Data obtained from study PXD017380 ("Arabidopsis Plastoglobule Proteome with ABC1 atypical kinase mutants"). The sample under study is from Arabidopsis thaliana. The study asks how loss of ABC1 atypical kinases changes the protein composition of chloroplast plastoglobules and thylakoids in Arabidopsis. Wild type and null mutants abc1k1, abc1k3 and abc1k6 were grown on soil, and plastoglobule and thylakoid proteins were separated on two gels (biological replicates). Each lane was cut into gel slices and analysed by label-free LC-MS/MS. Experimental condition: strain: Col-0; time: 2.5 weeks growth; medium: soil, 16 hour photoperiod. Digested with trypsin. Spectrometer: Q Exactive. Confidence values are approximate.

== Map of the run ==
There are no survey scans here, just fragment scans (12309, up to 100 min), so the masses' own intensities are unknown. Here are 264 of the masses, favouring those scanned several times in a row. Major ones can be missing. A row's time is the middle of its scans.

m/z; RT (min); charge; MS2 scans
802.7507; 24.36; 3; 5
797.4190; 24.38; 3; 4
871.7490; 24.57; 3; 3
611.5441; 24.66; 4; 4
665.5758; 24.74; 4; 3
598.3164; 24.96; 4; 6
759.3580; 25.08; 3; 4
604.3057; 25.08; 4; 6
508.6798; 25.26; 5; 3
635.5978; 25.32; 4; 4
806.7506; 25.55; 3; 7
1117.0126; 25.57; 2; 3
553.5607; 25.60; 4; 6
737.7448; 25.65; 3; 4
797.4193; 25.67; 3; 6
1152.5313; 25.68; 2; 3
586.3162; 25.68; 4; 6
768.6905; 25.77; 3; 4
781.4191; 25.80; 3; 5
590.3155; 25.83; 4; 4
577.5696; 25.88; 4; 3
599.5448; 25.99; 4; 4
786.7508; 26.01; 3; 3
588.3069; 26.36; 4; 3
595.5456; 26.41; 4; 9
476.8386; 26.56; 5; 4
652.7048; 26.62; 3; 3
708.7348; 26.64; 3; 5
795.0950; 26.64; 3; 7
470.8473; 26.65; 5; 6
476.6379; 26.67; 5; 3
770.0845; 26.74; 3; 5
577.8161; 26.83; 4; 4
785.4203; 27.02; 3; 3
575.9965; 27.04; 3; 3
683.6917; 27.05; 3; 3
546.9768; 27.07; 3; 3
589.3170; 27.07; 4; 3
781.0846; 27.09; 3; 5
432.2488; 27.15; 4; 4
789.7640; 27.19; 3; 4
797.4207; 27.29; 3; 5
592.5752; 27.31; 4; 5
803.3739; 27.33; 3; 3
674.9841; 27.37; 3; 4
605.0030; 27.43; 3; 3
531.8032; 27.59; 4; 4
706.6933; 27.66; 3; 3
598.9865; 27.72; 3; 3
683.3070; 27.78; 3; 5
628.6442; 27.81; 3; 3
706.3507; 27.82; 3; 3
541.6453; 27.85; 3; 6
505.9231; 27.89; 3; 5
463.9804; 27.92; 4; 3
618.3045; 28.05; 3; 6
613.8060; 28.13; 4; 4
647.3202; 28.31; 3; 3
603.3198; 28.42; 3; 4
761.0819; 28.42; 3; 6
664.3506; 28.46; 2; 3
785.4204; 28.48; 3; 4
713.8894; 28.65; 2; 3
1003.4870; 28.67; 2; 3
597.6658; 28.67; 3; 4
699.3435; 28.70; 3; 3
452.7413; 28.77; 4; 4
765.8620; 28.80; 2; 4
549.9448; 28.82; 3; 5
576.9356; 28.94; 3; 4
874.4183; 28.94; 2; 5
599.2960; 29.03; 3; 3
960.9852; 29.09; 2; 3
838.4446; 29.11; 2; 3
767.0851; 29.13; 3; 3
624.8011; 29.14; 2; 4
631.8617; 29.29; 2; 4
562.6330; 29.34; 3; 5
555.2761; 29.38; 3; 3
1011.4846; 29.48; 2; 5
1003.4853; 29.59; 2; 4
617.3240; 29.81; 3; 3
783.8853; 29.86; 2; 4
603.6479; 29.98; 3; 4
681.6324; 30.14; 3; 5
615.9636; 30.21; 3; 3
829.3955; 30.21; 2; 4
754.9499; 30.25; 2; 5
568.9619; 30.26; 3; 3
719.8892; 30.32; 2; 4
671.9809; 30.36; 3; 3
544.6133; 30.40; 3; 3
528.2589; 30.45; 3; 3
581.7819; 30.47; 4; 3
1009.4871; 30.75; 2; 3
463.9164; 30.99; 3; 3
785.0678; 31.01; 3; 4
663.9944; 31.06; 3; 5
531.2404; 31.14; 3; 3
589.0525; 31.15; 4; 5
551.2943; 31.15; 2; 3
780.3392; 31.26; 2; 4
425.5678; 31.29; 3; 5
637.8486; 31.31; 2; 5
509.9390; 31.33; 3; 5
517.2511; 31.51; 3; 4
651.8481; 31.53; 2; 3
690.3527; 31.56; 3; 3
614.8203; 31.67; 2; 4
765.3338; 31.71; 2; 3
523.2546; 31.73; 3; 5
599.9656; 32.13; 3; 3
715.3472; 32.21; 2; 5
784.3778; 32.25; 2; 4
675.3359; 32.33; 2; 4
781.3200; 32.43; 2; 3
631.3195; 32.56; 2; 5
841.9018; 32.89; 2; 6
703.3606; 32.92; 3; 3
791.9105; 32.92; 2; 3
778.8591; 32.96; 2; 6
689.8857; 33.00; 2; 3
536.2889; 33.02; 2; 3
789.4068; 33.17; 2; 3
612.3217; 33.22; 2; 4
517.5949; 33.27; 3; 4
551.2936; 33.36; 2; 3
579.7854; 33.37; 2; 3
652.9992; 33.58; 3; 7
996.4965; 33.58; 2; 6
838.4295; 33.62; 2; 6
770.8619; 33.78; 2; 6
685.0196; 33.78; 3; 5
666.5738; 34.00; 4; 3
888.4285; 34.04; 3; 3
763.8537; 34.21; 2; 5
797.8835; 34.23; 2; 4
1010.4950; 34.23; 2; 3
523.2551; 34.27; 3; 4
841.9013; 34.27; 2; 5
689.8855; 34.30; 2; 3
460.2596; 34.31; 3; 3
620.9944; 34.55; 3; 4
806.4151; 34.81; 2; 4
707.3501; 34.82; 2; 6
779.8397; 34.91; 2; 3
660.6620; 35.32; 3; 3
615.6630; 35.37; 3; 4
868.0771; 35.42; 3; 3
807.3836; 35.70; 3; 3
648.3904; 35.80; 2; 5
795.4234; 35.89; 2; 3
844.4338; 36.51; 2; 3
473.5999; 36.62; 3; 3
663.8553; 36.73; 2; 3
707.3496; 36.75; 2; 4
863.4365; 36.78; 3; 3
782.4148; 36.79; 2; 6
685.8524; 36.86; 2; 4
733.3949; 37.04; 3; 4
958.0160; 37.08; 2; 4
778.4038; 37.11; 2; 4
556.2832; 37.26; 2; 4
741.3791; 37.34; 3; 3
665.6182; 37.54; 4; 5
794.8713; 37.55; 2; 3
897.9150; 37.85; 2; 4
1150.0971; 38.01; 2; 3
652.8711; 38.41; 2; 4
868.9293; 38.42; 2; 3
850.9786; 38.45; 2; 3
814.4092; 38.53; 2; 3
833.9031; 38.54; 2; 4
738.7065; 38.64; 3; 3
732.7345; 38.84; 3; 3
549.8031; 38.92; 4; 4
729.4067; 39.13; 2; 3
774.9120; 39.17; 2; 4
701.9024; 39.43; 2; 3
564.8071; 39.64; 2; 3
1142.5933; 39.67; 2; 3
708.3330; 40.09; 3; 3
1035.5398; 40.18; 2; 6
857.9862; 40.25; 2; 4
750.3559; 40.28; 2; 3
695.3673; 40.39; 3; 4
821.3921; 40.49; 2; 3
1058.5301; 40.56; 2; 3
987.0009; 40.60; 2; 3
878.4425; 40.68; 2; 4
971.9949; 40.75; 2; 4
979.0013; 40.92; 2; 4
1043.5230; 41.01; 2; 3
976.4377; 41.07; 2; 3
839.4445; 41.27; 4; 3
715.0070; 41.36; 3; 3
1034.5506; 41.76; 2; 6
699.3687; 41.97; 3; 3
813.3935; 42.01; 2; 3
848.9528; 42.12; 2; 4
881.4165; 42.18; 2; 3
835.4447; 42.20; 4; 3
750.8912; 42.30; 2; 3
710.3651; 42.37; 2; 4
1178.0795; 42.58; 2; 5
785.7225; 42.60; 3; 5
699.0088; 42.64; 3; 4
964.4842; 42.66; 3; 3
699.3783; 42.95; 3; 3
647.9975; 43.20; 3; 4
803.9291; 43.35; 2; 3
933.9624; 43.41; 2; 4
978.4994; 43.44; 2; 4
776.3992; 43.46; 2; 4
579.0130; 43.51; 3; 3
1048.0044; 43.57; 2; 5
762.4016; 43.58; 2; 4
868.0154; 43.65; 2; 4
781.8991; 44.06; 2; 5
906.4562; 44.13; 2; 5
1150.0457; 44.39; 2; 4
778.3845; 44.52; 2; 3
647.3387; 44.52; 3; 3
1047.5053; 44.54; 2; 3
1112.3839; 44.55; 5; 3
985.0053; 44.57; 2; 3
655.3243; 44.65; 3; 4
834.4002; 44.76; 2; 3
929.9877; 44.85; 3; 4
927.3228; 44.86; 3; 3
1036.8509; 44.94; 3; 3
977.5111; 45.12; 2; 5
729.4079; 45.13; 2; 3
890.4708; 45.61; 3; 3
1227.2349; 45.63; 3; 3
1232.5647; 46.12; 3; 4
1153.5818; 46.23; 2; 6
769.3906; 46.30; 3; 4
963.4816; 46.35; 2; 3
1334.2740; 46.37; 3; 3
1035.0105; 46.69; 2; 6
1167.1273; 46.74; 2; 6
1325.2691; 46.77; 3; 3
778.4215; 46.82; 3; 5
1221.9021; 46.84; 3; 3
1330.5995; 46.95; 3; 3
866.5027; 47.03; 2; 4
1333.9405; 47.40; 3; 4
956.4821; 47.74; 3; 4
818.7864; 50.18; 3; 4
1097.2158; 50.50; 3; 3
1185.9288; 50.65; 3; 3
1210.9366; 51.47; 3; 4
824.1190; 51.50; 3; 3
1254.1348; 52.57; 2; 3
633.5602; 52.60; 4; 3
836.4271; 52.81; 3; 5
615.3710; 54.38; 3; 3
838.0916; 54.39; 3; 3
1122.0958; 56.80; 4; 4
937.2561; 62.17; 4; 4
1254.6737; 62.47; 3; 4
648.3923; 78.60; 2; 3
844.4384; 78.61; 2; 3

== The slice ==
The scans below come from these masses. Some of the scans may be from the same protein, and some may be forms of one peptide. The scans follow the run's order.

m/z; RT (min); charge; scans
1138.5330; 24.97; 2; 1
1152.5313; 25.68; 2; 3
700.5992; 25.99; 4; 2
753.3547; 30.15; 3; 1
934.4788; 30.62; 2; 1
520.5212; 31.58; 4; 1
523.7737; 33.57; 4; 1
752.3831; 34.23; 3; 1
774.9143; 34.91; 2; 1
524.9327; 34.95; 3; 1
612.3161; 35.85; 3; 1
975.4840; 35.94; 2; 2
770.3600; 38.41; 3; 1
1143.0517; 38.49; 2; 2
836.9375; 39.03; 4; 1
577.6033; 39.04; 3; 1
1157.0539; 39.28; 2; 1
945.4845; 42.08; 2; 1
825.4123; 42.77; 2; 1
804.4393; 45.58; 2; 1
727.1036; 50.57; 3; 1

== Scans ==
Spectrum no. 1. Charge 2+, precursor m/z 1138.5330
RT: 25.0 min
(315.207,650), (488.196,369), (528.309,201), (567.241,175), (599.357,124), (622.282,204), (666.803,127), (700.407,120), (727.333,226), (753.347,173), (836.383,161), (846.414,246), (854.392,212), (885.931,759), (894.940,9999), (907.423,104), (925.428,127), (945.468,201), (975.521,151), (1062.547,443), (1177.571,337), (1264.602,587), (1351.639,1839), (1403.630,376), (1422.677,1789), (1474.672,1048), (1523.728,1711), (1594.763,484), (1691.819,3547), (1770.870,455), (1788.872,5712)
Best candidate: AAEDTPPATASSDSSSTTAAAAPAK
Confidence in the match: very strong
Also possible: none in contention
Fragment assignments: 894.94 is y20^2+; 1788.87 is y20; 1691.82 is y19; 1351.64 is y15; 1422.68 is y16; 1523.73 is y17; 885.93 is y20-18^2+; 315.21 is y3; 1264.60 is y14; 1594.76 is y18; 1770.87 is y20-18; 1062.55 is y12; 488.20 is b5; 1177.57 is y13; 846.41 is y19^2+; 854.39 is b9; 528.31 is y6; 945.47 is y21^2+; 567.24 is b6-18; 753.35 is b8; 836.38 is b9-18; 975.52 is y11; 925.43 is b10; 599.36 is y7; 700.41 is y8; 907.42 is b10-18

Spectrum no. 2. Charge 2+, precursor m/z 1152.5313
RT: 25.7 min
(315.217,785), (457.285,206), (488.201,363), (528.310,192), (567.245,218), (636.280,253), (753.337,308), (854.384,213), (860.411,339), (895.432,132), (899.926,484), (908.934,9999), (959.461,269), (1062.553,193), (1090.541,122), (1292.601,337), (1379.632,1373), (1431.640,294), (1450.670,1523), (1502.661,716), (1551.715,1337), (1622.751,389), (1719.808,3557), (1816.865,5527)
Best candidate: AAEDTPPATASSDSS(fo)STTAAAAPAK
Confidence in the match: very weak
Also possible: AAEDTPPATASSDSSS(fo)TTAAAAPAK [very weak]; AAEDTPPATASSDS(fo)SSTTAAAAPAK [very weak]
Localization is not certain.
Fragment assignments, taking the likeliest candidate: 908.93 is y20^2+; 1816.87 is y20; 1719.81 is y19; 1450.67 is y16; 1379.63 is y15; 1551.72 is y17; 899.93 is y20-18^2+; 1622.75 is y18; 488.20 is b5; 860.41 is y19^2+; 1292.60 is y14; 753.34 is b8; 959.46 is y21^2+; 567.25 is b6-18; 854.38 is b9; 457.29 is y5; 528.31 is y6; 1090.54 is y12

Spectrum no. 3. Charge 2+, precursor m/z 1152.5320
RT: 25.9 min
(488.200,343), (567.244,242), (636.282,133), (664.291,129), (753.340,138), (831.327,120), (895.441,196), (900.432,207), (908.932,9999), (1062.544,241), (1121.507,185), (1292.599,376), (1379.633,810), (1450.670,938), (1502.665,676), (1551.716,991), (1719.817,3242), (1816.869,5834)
Best candidate: AAEDTPPATASS(fo)DSSSTTAAAAPAK
Confidence in the match: very weak
Also possible: none in contention
Fragment assignments: 908.93 is y20^2+; 1816.87 is y20; 1719.82 is y19; 1551.72 is y17; 1450.67 is y16; 1379.63 is y15; 1292.60 is y14; 488.20 is b5; 567.24 is b6-18; 1062.54 is y12; 753.34 is b8; 664.29 is b7-18

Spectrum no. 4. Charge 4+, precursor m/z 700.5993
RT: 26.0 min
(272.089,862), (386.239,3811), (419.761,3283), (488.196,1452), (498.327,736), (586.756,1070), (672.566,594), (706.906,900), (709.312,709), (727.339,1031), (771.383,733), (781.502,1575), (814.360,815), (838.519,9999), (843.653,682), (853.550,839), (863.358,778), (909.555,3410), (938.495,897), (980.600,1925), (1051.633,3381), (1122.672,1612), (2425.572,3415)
Best candidate: AAEDTPPATASSDSSSTTAAAAPAK(cam)VPAAK
Confidence in the match: very weak
Also possible: none in contention
Fragment assignments: 838.52 is y8; 386.24 is y4; 909.56 is y9; 1051.63 is y11; 419.76 is y8^2+; 980.60 is y10; 1122.67 is y12; 488.20 is b5; 771.38 is y25^3+

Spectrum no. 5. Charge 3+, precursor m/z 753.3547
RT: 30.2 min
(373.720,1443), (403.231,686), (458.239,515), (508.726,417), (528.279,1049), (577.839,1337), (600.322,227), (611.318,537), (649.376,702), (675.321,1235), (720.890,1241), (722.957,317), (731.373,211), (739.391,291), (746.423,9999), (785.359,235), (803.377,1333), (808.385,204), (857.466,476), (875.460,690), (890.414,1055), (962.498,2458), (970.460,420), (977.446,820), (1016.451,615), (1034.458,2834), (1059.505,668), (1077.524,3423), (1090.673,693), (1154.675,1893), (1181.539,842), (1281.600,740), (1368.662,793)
Best candidate: KAQEAM(ox)QSSGFDSEPVFNAAK
Confidence in the match: very strong
Also possible: none in contention
Fragment assignments: 746.42 is y7; 1077.52 is y10; 1034.46 is b10; 962.50 is y9; 373.72 is y7^2+; 803.38 is b7; 675.32 is b6; 890.41 is b8; 528.28 is b5; 1181.54 is b11; 977.45 is b9; 1368.66 is y13; 1281.60 is y12; 649.38 is y6; 875.46 is y8; 403.23 is y4; 1059.51 is y10-18; 1016.45 is b10-18; 611.32 is b6-64; 458.24 is PVFN internal; 857.47 is y8-18; 970.46 is b10-64; 508.73 is b10-18^2+; 785.36 is b7-18; 600.32 is PVFNAA internal

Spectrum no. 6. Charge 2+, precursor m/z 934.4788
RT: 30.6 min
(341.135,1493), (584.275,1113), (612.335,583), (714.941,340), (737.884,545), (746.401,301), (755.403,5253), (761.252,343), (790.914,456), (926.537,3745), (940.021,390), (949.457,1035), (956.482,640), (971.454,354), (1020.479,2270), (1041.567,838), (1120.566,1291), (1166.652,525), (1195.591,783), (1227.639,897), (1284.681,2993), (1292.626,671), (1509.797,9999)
Best candidate: (ac)-ASSAPQGSVDPLTGKDPAK
Confidence in the match: strong
Also possible: none in contention
Fragment assignments: 1509.80 is y15; 755.40 is y15^2+; 926.54 is y9; 1284.68 is y13; 584.28 is b6; 1227.64 is y12; 1041.57 is y10; 1292.63 is b14-18; 612.34 is PLTGKD internal; 790.91 is y16^2+; 746.40 is y15-18^2+

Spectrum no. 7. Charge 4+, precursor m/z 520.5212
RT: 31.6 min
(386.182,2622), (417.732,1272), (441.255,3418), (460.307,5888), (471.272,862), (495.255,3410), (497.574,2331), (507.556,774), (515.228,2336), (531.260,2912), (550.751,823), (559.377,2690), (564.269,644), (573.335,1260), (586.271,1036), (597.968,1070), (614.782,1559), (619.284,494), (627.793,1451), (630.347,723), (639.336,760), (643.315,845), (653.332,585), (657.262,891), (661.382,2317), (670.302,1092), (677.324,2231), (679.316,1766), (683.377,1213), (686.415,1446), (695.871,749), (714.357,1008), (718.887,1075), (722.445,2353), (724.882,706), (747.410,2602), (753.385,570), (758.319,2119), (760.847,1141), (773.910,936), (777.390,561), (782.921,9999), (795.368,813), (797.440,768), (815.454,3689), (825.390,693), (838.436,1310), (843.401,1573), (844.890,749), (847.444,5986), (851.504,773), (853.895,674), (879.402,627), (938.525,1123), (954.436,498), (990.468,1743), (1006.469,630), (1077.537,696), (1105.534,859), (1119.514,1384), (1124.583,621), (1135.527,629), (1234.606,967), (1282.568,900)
Best candidate: THFEAGDDRAKEYVSLLK
Confidence in the match: very strong
Also possible: none in contention
Fragment assignments: 782.92 is y14^2+; 847.44 is y15^2+; 460.31 is y4; 441.26 is y11^3+; 495.26 is y17^4+; 559.38 is y5; 386.18 is b3; 747.41 is y13^2+; 722.45 is y6; 515.23 is b4; 661.38 is y11^2+; 758.32 is b7; 679.32 is b12^2+; 614.78 is b11^2+; 838.44 is y15-18^2+; 417.73 is y7-17^2+; 760.85 is b13^2+; 670.30 is b12-18^2+; 718.89 is y12^2+; 586.27 is b5; 773.91 is y14-18^2+; 471.27 is DRAK internal; 550.75 is b10^2+; 507.56 is b13^3+; 844.89 is b15-18^2+; 853.90 is b15^2+

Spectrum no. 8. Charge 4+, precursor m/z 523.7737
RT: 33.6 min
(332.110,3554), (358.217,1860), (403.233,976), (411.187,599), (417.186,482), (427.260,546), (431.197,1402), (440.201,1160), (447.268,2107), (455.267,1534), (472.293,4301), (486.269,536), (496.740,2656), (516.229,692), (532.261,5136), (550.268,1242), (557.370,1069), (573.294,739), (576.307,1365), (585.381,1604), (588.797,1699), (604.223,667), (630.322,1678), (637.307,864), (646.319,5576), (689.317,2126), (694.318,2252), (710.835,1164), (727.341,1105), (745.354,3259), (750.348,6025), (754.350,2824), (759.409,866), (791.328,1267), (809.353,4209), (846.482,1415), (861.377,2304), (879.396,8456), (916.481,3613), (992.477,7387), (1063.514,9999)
Best candidate: KVPFISEDIALEC(pam)EGKDK
Confidence in the match: strong
Also possible: none in contention
Fragment assignments: 1063.51 is y9; 879.40 is y7; 992.48 is y8; 750.35 is y6; 646.32 is y11^2+; 532.26 is y9^2+; 472.29 is b4; 916.48 is b8; 332.11 is SED internal; 745.35 is y13-18^2+; 754.35 is y13^2+; 496.74 is y8^2+; 861.38 is y7-18; 689.32 is PFISED internal; 358.22 is PFI internal; 588.80 is y10^2+; 585.38 is b5; 455.27 is b4-17; 431.20 is y7-18^2+; 576.31 is y5; 710.84 is y12^2+; 440.20 is y7^2+; 637.31 is y11-18^2+; 427.26 is IALE internal

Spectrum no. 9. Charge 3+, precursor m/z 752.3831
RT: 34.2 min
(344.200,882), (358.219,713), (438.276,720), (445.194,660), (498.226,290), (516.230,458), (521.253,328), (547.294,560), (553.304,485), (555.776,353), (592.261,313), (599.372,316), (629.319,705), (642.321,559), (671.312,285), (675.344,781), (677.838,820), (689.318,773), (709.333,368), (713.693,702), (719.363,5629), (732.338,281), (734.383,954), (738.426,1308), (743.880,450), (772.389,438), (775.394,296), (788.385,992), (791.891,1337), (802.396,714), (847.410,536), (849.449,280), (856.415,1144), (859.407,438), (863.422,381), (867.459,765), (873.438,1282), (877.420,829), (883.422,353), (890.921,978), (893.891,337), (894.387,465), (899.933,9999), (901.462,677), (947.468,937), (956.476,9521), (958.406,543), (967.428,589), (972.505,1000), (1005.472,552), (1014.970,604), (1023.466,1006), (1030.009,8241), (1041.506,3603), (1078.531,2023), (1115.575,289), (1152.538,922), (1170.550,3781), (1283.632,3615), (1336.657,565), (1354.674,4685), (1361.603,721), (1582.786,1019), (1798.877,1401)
Best candidate: VPFISEDIALEC(pam)EGKDKYK
Confidence in the match: strong
Also possible: none in contention
Fragment assignments: 899.93 is y15^2+; 956.48 is y16^2+; 1030.01 is y17^2+; 719.36 is y18^3+; 1354.67 is y11; 1170.55 is y9; 1283.63 is y10; 1041.51 is y8; 1078.53 is y18^2+; 1798.88 is y15; 791.89 is y13^2+; 738.43 is y6; 856.42 is y14^2+; 1582.79 is y13; 972.51 is b9; 788.39 is b7; 890.92 is y15-18^2+; 734.38 is y12^2+; 947.47 is y16-18^2+; 1152.54 is y9-18; 344.20 is b3; 677.84 is y11^2+; 689.32 is PFISED internal; 867.46 is y7; 438.28 is y3; 901.46 is b8; 445.19 is ISED internal; 1336.66 is y11-18; 642.32 is y10^2+; 847.41 is y14-18^2+; 553.30 is y4; 521.25 is y8^2+; 849.45 is y7-18

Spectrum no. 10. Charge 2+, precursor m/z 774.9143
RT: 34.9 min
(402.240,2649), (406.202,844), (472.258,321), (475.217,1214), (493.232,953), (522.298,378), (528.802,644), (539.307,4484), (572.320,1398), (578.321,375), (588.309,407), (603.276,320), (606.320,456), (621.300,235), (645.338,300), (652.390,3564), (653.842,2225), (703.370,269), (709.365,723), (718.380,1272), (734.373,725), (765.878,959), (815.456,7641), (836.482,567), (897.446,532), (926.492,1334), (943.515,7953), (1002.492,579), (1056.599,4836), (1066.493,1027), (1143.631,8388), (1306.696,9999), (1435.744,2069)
Best candidate: IEYSLQYIHGIGR
Confidence in the match: very strong
Also possible: none in contention
Fragment assignments: 1306.70 is y11; 1143.63 is y10; 943.52 is y8; 815.46 is y7; 1056.60 is y9; 539.31 is y5; 652.39 is y6; 1435.74 is y12; 572.32 is y10^2+; 926.49 is y8-17; 718.38 is y12^2+; 475.22 is b4-18; 493.23 is b4; 406.20 is b3; 734.37 is b6; 709.37 is y12-18^2+; 528.80 is y9^2+; 897.45 is b7; 606.32 is b5; 588.31 is b5-18; 578.32 is a5; 472.26 is y8^2+; 645.34 is y11-17^2+

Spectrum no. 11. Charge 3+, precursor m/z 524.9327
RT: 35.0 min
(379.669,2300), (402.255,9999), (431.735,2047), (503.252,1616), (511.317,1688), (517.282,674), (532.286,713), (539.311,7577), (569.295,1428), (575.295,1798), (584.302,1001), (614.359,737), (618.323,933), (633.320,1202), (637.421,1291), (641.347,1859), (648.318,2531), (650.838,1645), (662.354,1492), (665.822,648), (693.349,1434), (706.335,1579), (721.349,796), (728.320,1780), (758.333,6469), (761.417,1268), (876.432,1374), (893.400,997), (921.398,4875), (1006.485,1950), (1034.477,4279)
Best candidate: no peptide assigned

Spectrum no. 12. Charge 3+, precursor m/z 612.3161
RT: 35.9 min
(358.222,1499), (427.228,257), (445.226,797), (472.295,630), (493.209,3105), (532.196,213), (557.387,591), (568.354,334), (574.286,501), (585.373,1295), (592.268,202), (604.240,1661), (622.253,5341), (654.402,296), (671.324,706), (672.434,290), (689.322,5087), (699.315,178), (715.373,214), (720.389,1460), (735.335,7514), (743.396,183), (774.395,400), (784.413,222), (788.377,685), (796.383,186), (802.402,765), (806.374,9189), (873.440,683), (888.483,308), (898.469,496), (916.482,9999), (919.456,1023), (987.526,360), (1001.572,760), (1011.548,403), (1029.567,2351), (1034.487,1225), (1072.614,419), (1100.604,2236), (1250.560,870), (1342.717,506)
Relative to scan 8, the neutral mass is about 257.14 Da lighter. The peaks in common include scan 8's b4, b5 and b8. Shifted by that mass: scan 8's y6 to 493.21 (y4 here), y7 to 622.25 (y5 here), y8 to 735.34 (y6 here), y9 to 806.37 (y7 here).
Best candidate: KVPFISEDIALEC(cam)EGK
Confidence in the match: very strong
Also possible: none in contention
Fragment assignments: 916.48 is b8; 806.37 is y7; 735.34 is y6; 622.25 is y5; 493.21 is y4; 1029.57 is b9; 1100.60 is b10; 604.24 is y5-18; 585.37 is b5; 1034.49 is y9; 919.46 is y8; 1250.56 is y11; 1001.57 is a9; 472.30 is b4; 574.29 is PFISE internal; 898.47 is b8-18; 1072.61 is a10; 1011.55 is b9-18; 568.35 is b5-17; 888.48 is a8; 654.40 is b6-18

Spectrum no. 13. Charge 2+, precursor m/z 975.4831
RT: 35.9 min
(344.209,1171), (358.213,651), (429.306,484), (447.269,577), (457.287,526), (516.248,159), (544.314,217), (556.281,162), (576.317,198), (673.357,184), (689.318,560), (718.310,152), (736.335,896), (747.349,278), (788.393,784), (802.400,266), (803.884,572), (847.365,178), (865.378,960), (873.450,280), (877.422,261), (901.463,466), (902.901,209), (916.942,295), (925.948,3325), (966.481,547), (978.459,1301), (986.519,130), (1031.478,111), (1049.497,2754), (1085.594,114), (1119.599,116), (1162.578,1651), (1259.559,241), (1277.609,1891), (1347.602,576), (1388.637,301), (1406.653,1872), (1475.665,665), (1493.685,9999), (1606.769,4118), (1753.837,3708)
Compared with scan 9, this peptide measures about 305.18 Da lighter. Recurring here: scan 9's b7 and b8. Shifted by that mass: scan 9's y8 to 736.34 (y6 here), y9 to 865.38 (y7 here), y10 to 978.46 (y8 here), y11 to 1049.50 (y9 here), y13 to 1277.61 (y11 here).
Best candidate: VPFISEDIALEC(cam)EGKDK
Confidence in the match: very strong
Also possible: none in contention
Fragment assignments: 1493.69 is y13; 1606.77 is y14; 1753.84 is y15; 925.95 is y16^2+; 1049.50 is y9; 1277.61 is y11; 1406.65 is y12; 1162.58 is y10; 978.46 is y8; 865.38 is y7; 736.34 is y6; 788.39 is b7; 1475.67 is y13-18; 358.21 is PFI internal; 803.88 is y14^2+; 689.32 is PFISED internal; 966.48 is p-18^2+; 457.29 is b4; 901.46 is b8; 1388.64 is y12-18; 916.94 is y16-18^2+; 747.35 is y13^2+; 877.42 is y15^2+; 544.31 is b5; 673.36 is b6; 847.37 is y7-18; 516.25 is y9-18^2+; 1085.59 is b10; 1031.48 is y9-18

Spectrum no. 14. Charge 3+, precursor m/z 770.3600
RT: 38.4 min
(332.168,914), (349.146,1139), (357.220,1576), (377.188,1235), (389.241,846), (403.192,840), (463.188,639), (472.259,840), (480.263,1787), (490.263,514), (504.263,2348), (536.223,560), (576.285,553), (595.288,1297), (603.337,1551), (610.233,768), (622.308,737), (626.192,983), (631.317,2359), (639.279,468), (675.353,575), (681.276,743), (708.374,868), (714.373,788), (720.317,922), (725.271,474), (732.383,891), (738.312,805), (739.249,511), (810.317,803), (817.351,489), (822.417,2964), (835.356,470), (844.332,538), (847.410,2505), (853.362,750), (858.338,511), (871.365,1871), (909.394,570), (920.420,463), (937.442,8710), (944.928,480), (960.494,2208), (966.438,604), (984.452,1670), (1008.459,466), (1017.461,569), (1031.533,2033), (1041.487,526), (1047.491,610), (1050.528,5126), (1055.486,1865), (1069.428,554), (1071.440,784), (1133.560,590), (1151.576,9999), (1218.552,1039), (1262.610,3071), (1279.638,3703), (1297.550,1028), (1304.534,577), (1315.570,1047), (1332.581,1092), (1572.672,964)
Best candidate: VNYANISTNNYALDEVEEVK and an aluminium ion in place of three protons (+23.958 Da), position not fixed by the fragments
Confidence in the match: strong
Also possible: none in contention
Fragment assignments: 504.26 is y4; 871.37 is y7; 1055.49 is y9; 984.45 is y8; 357.22 is y3-18; 603.34 is y5; 377.19 is b3; 1332.58 is y11; 1315.57 is y11-17; 1218.55 is y10; 732.38 is y6; 714.37 is y6-18; 853.36 is y7-18; 966.44 is y8-18; 675.35 is b6

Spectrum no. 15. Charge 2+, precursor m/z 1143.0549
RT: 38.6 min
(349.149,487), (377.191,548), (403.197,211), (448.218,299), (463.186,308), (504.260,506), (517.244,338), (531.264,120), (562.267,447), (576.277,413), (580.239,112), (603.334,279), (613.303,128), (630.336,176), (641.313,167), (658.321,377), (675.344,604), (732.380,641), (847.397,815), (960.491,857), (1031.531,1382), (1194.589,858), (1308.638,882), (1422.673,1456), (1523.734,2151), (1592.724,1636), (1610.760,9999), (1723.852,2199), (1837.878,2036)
Compared with scan 14, this peptide measures about 23.96 Da lighter. Recurring here: that scan's b6, y4, y5 and y6. Shifted by that mass: scan 14's y7 to 847.40, y8 to 960.49, y9 to 1031.53, y10 to 1194.59, y11 to 1308.64.
Best candidate: VNYANISTNNYALDEVEEVK
Confidence in the match: very strong
Also possible: none in contention
Fragment assignments: 1610.76 is y14; 1723.85 is y15; 1523.73 is y13; 1837.88 is y16; 1592.72 is y14-18; 1422.67 is y12; 1031.53 is y9; 1308.64 is y11; 1194.59 is y10; 960.49 is y8; 847.40 is y7; 732.38 is y6; 675.34 is b6; 504.26 is y4; 349.15 is NYA internal; 562.27 is b5; 658.32 is b6-17; 448.22 is b4; 603.33 is y5

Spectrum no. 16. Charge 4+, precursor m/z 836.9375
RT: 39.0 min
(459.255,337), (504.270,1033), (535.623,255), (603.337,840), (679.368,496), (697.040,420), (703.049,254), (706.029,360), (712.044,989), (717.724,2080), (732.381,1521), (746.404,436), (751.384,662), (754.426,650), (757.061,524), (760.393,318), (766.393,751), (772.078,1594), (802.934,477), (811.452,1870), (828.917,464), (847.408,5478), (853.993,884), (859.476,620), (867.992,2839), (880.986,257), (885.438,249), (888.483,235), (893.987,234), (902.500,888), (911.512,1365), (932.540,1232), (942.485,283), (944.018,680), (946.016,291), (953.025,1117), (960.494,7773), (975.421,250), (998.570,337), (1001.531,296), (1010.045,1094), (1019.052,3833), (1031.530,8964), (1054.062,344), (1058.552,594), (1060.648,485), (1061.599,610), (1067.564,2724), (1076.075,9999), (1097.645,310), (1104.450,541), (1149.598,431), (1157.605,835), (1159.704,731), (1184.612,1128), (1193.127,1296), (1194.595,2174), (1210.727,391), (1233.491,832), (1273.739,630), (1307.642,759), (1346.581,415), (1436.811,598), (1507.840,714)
Relative to scan 15, the neutral mass is about 1059.63 Da heavier. Recurring here: that scan's y4, y5, y6, y7, y8, y9 and y10. Shifted by that mass: scan 15's b4 to 1507.84 (b13 here).
Best candidate: YPVVVRFAKVNYANISTNNYALDEVEEVK
Confidence in the match: very strong
Also possible: none in contention
Fragment assignments: 1076.08 is b19^2+; 1031.53 is y9; 960.49 is y8; 847.41 is y7; 1019.05 is b18^2+; 867.99 is b15^2+; 1067.56 is b19-17^2+; 1194.60 is y10; 717.72 is b19^3+; 811.45 is b14^2+; 772.08 is b20^3+; 732.38 is y6; 911.51 is b16^2+; 1193.13 is b21^2+; 932.54 is b8; 1184.61 is b21-17^2+; 953.03 is b17-18^2+; 1010.05 is b18-18^2+; 504.27 is y4; 902.50 is b16-18^2+; 603.34 is y5; 1157.61 is b20^2+; 1307.64 is y23-17^2+; 1159.70 is b10; 1507.84 is b13; 754.43 is b13^2+; 1273.74 is b11; 859.48 is b15-17^2+; 1436.81 is b12; 802.93 is b14-17^2+; 942.49 is y8-18

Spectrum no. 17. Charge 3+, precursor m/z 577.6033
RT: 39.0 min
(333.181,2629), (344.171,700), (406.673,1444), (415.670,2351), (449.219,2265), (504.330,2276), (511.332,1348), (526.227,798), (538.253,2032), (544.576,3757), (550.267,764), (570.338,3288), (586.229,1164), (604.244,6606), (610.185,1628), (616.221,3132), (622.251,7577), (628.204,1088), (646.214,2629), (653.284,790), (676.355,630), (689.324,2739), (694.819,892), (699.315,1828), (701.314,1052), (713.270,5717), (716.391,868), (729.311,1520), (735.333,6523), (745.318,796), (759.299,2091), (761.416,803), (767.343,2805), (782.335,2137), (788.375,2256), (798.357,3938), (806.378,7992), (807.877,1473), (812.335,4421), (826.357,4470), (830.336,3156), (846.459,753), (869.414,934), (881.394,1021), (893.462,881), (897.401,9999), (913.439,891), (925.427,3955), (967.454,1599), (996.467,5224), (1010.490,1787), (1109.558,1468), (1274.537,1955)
Best candidate: VPFISEDIALEC(cam)EGK + an aluminium ion in place of three protons (+23.958 Da) (site open)
Confidence in the match: weak
Also possible: none in contention
Fragment assignments: 806.38 is y7; 622.25 is y5; 604.24 is y5-18; 735.33 is y6; 996.47 is b9; 812.34 is b7; 925.43 is b8; 333.18 is y3; 788.38 is y7-18; 1274.54 is y11; 1109.56 is b10

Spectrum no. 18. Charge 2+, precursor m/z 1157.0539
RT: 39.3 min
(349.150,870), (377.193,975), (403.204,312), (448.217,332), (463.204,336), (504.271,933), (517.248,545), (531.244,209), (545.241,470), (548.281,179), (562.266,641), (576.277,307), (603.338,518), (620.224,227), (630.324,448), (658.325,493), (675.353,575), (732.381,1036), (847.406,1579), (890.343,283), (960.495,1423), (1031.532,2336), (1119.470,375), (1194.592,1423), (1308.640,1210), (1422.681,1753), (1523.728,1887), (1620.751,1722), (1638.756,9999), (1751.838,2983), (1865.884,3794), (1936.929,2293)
Against scan 15, this peptide measures about 28.00 Da heavier. Shared peaks include that scan's y6, y7, y8, y9, y10, y11, y12 and y13. Shifted by that mass: that scan's y14 to 1638.76, y15 to 1751.84, y16 to 1865.88.
Best candidate: VNYANIS(fo)TNNYALDEVEEVK
Confidence in the match: strong
Also possible: none in contention
Fragment assignments: 1638.76 is y14; 1865.88 is y16; 1751.84 is y15; 1031.53 is y9; 1936.93 is y17; 1523.73 is y13; 1422.68 is y12; 1620.75 is y14-18; 847.41 is y7; 960.50 is y8; 1194.59 is y10; 1308.64 is y11; 732.38 is y6; 504.27 is y4; 349.15 is NYA internal; 562.27 is b5; 675.35 is b6; 603.34 is y5; 658.33 is b6-17; 545.24 is b5-17; 448.22 is b4

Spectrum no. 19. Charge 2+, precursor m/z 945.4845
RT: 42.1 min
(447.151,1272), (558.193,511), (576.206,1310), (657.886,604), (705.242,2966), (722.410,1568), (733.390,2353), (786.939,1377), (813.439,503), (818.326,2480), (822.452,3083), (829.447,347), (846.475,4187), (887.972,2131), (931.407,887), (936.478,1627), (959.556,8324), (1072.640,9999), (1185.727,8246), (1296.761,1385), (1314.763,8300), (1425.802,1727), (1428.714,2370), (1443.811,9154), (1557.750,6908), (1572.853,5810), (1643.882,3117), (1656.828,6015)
Best candidate: DMAEEELIILRDEVSK
Confidence in the match: very strong
Also possible: none in contention
Fragment assignments: 1072.64 is y9; 1443.81 is y12; 959.56 is y8; 1314.76 is y11; 1185.73 is y10; 1557.75 is b13; 1656.83 is b14; 1572.85 is y13; 846.48 is y7; 1643.88 is y14; 822.45 is y14^2+; 705.24 is b6; 818.33 is b7; 1428.71 is b12; 733.39 is y6; 887.97 is y15^2+; 1425.80 is y12-18; 936.48 is p-18^2+; 722.41 is y12^2+; 1296.76 is y11-18; 786.94 is y13^2+; 576.21 is b5; 447.15 is b4; 931.41 is b8; 657.89 is y11^2+; 558.19 is b5-18; 813.44 is y14-18^2+; 829.45 is y7-17

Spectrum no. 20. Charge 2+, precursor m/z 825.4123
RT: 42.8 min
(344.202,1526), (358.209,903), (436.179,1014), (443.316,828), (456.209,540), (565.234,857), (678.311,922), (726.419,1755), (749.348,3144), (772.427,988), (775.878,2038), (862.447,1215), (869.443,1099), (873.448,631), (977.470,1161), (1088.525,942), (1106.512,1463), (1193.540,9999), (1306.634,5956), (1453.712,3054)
Relative to scan 13, this peptide measures about 300.14 Da lighter. Moved by the same mass: that scan's y7 to 565.23 (y5 here), y8 to 678.31 (y6 here), y9 to 749.35 (y7 here), y10 to 862.45 (y8 here), y11 to 977.47 (y9 here).
Best candidate: VPFISEDIALECEGK
Confidence in the match: very strong
Also possible: none in contention
Fragment assignments: 1193.54 is y11; 1306.63 is y12; 749.35 is y7; 1453.71 is y13; 775.88 is y14^2+; 344.20 is b3; 1106.51 is y10; 862.45 is y8; 977.47 is y9; 436.18 is y4; 678.31 is y6; 565.23 is y5

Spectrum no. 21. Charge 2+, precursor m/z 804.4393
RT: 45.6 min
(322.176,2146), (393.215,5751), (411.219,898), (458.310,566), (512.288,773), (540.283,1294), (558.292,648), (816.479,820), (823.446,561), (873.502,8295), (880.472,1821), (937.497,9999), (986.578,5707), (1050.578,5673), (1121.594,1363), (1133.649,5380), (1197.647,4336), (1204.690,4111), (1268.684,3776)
Best candidate: EPIAFLGGM(ox)FAGLLR
Confidence in the match: very strong
Also possible: none in contention
Fragment assignments: 937.50 is y9; 873.50 is y9-64; 393.22 is b4-18; 986.58 is y10-64; 1050.58 is y10; 1133.65 is y11-64; 1197.65 is y11; 1204.69 is y12-64; 1268.68 is y12; 322.18 is b3-18; 880.47 is y8; 540.28 is b5-18; 411.22 is b4; 816.48 is y8-64; 558.29 is b5; 458.31 is y4; 823.45 is y7

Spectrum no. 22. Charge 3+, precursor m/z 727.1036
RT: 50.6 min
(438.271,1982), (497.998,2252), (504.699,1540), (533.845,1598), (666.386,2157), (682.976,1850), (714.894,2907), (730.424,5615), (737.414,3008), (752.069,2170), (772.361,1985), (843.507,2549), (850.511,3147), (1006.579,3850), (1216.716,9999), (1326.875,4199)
Best candidate: PVQILDALLPLYLNSQILR
Confidence in the match: strong
Also possible: none in contention
Fragment assignments: 1216.72 is y10; 730.42 is y6; 1006.58 is y8; 850.51 is b8; 737.41 is b7; 843.51 is y7; 666.39 is b6; 438.27 is b4

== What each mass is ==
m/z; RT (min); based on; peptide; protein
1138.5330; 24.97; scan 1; AAEDTPPATASSDSSSTTAAAAPAK; PSAE2
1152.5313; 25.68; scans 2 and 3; AAEDTPPATASS(fo)DSSSTTAAAAPAK (only a guess); PSAE2, if the peptide is right
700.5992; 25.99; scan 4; AAEDTPPATASSDSSSTTAAAAPAK(cam)VPAAK (only a guess); PSAE2, if the peptide is right
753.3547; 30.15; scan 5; KAQEAM(ox)QSSGFDSEPVFNAAK; CAS
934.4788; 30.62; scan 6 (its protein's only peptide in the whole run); (ac)-ASSAPQGSVDPLTGKDPAK; tRNA pseudouridine(55) synthase (Q9LMV4) (rests on one peptide)
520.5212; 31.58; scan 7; THFEAGDDRAKEYVSLLK; PSAG
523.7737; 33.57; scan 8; KVPFISEDIALEC(pam)EGKDK; PSAN
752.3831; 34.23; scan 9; VPFISEDIALEC(pam)EGKDKYK; PSAN
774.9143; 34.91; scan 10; IEYSLQYIHGIGR; RPS13
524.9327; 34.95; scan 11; unlabelled; -
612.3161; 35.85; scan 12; KVPFISEDIALEC(cam)EGK; PSAN
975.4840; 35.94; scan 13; VPFISEDIALEC(cam)EGKDK; PSAN
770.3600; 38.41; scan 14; VNYANISTNNYALDEVEEVK, carrying an aluminium ion in place of three protons (+23.958 Da) at an undetermined site; PSAE2
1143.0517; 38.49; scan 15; VNYANISTNNYALDEVEEVK; PSAE2
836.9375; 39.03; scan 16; YPVVVRFAKVNYANISTNNYALDEVEEVK; PSAE2
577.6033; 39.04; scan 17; VPFISEDIALEC(cam)EGK and an aluminium ion in place of three protons (+23.958 Da), position not fixed by the fragments (only a guess); PSAN, if the peptide is right
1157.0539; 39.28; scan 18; VNYANIS(fo)TNNYALDEVEEVK; PSAE2
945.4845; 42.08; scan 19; DMAEEELIILRDEVSK; RPS13
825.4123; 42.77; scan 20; VPFISEDIALECEGK; PSAN
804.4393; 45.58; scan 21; EPIAFLGGM(ox)FAGLLR; At1g28150
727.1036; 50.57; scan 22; PVQILDALLPLYLNSQILR; ATPC1

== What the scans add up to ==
- Scans 1, 14, 15, 16 and 18: 3 peptides of Photosystem I reaction center subunit IV B, chloroplastic (PSAE2, Q9S714). These scans cover residues 47-71 and 117-145 of its 145 residues. Scans 2, 3 and 4 may belong here too.
- Scans 8, 9, 12, 13 and 20: 5 peptides of Photosystem I reaction center subunit N, chloroplastic (PSAN, P49107). These scans cover residues 143-162 of its 171 residues. Scan 17 may belong here too.
- Scans 10 and 19: 2 peptides of Small ribosomal subunit protein uS13c (RPS13, P42732). These scans cover residues 61-73 and 92-107 of its 169 residues.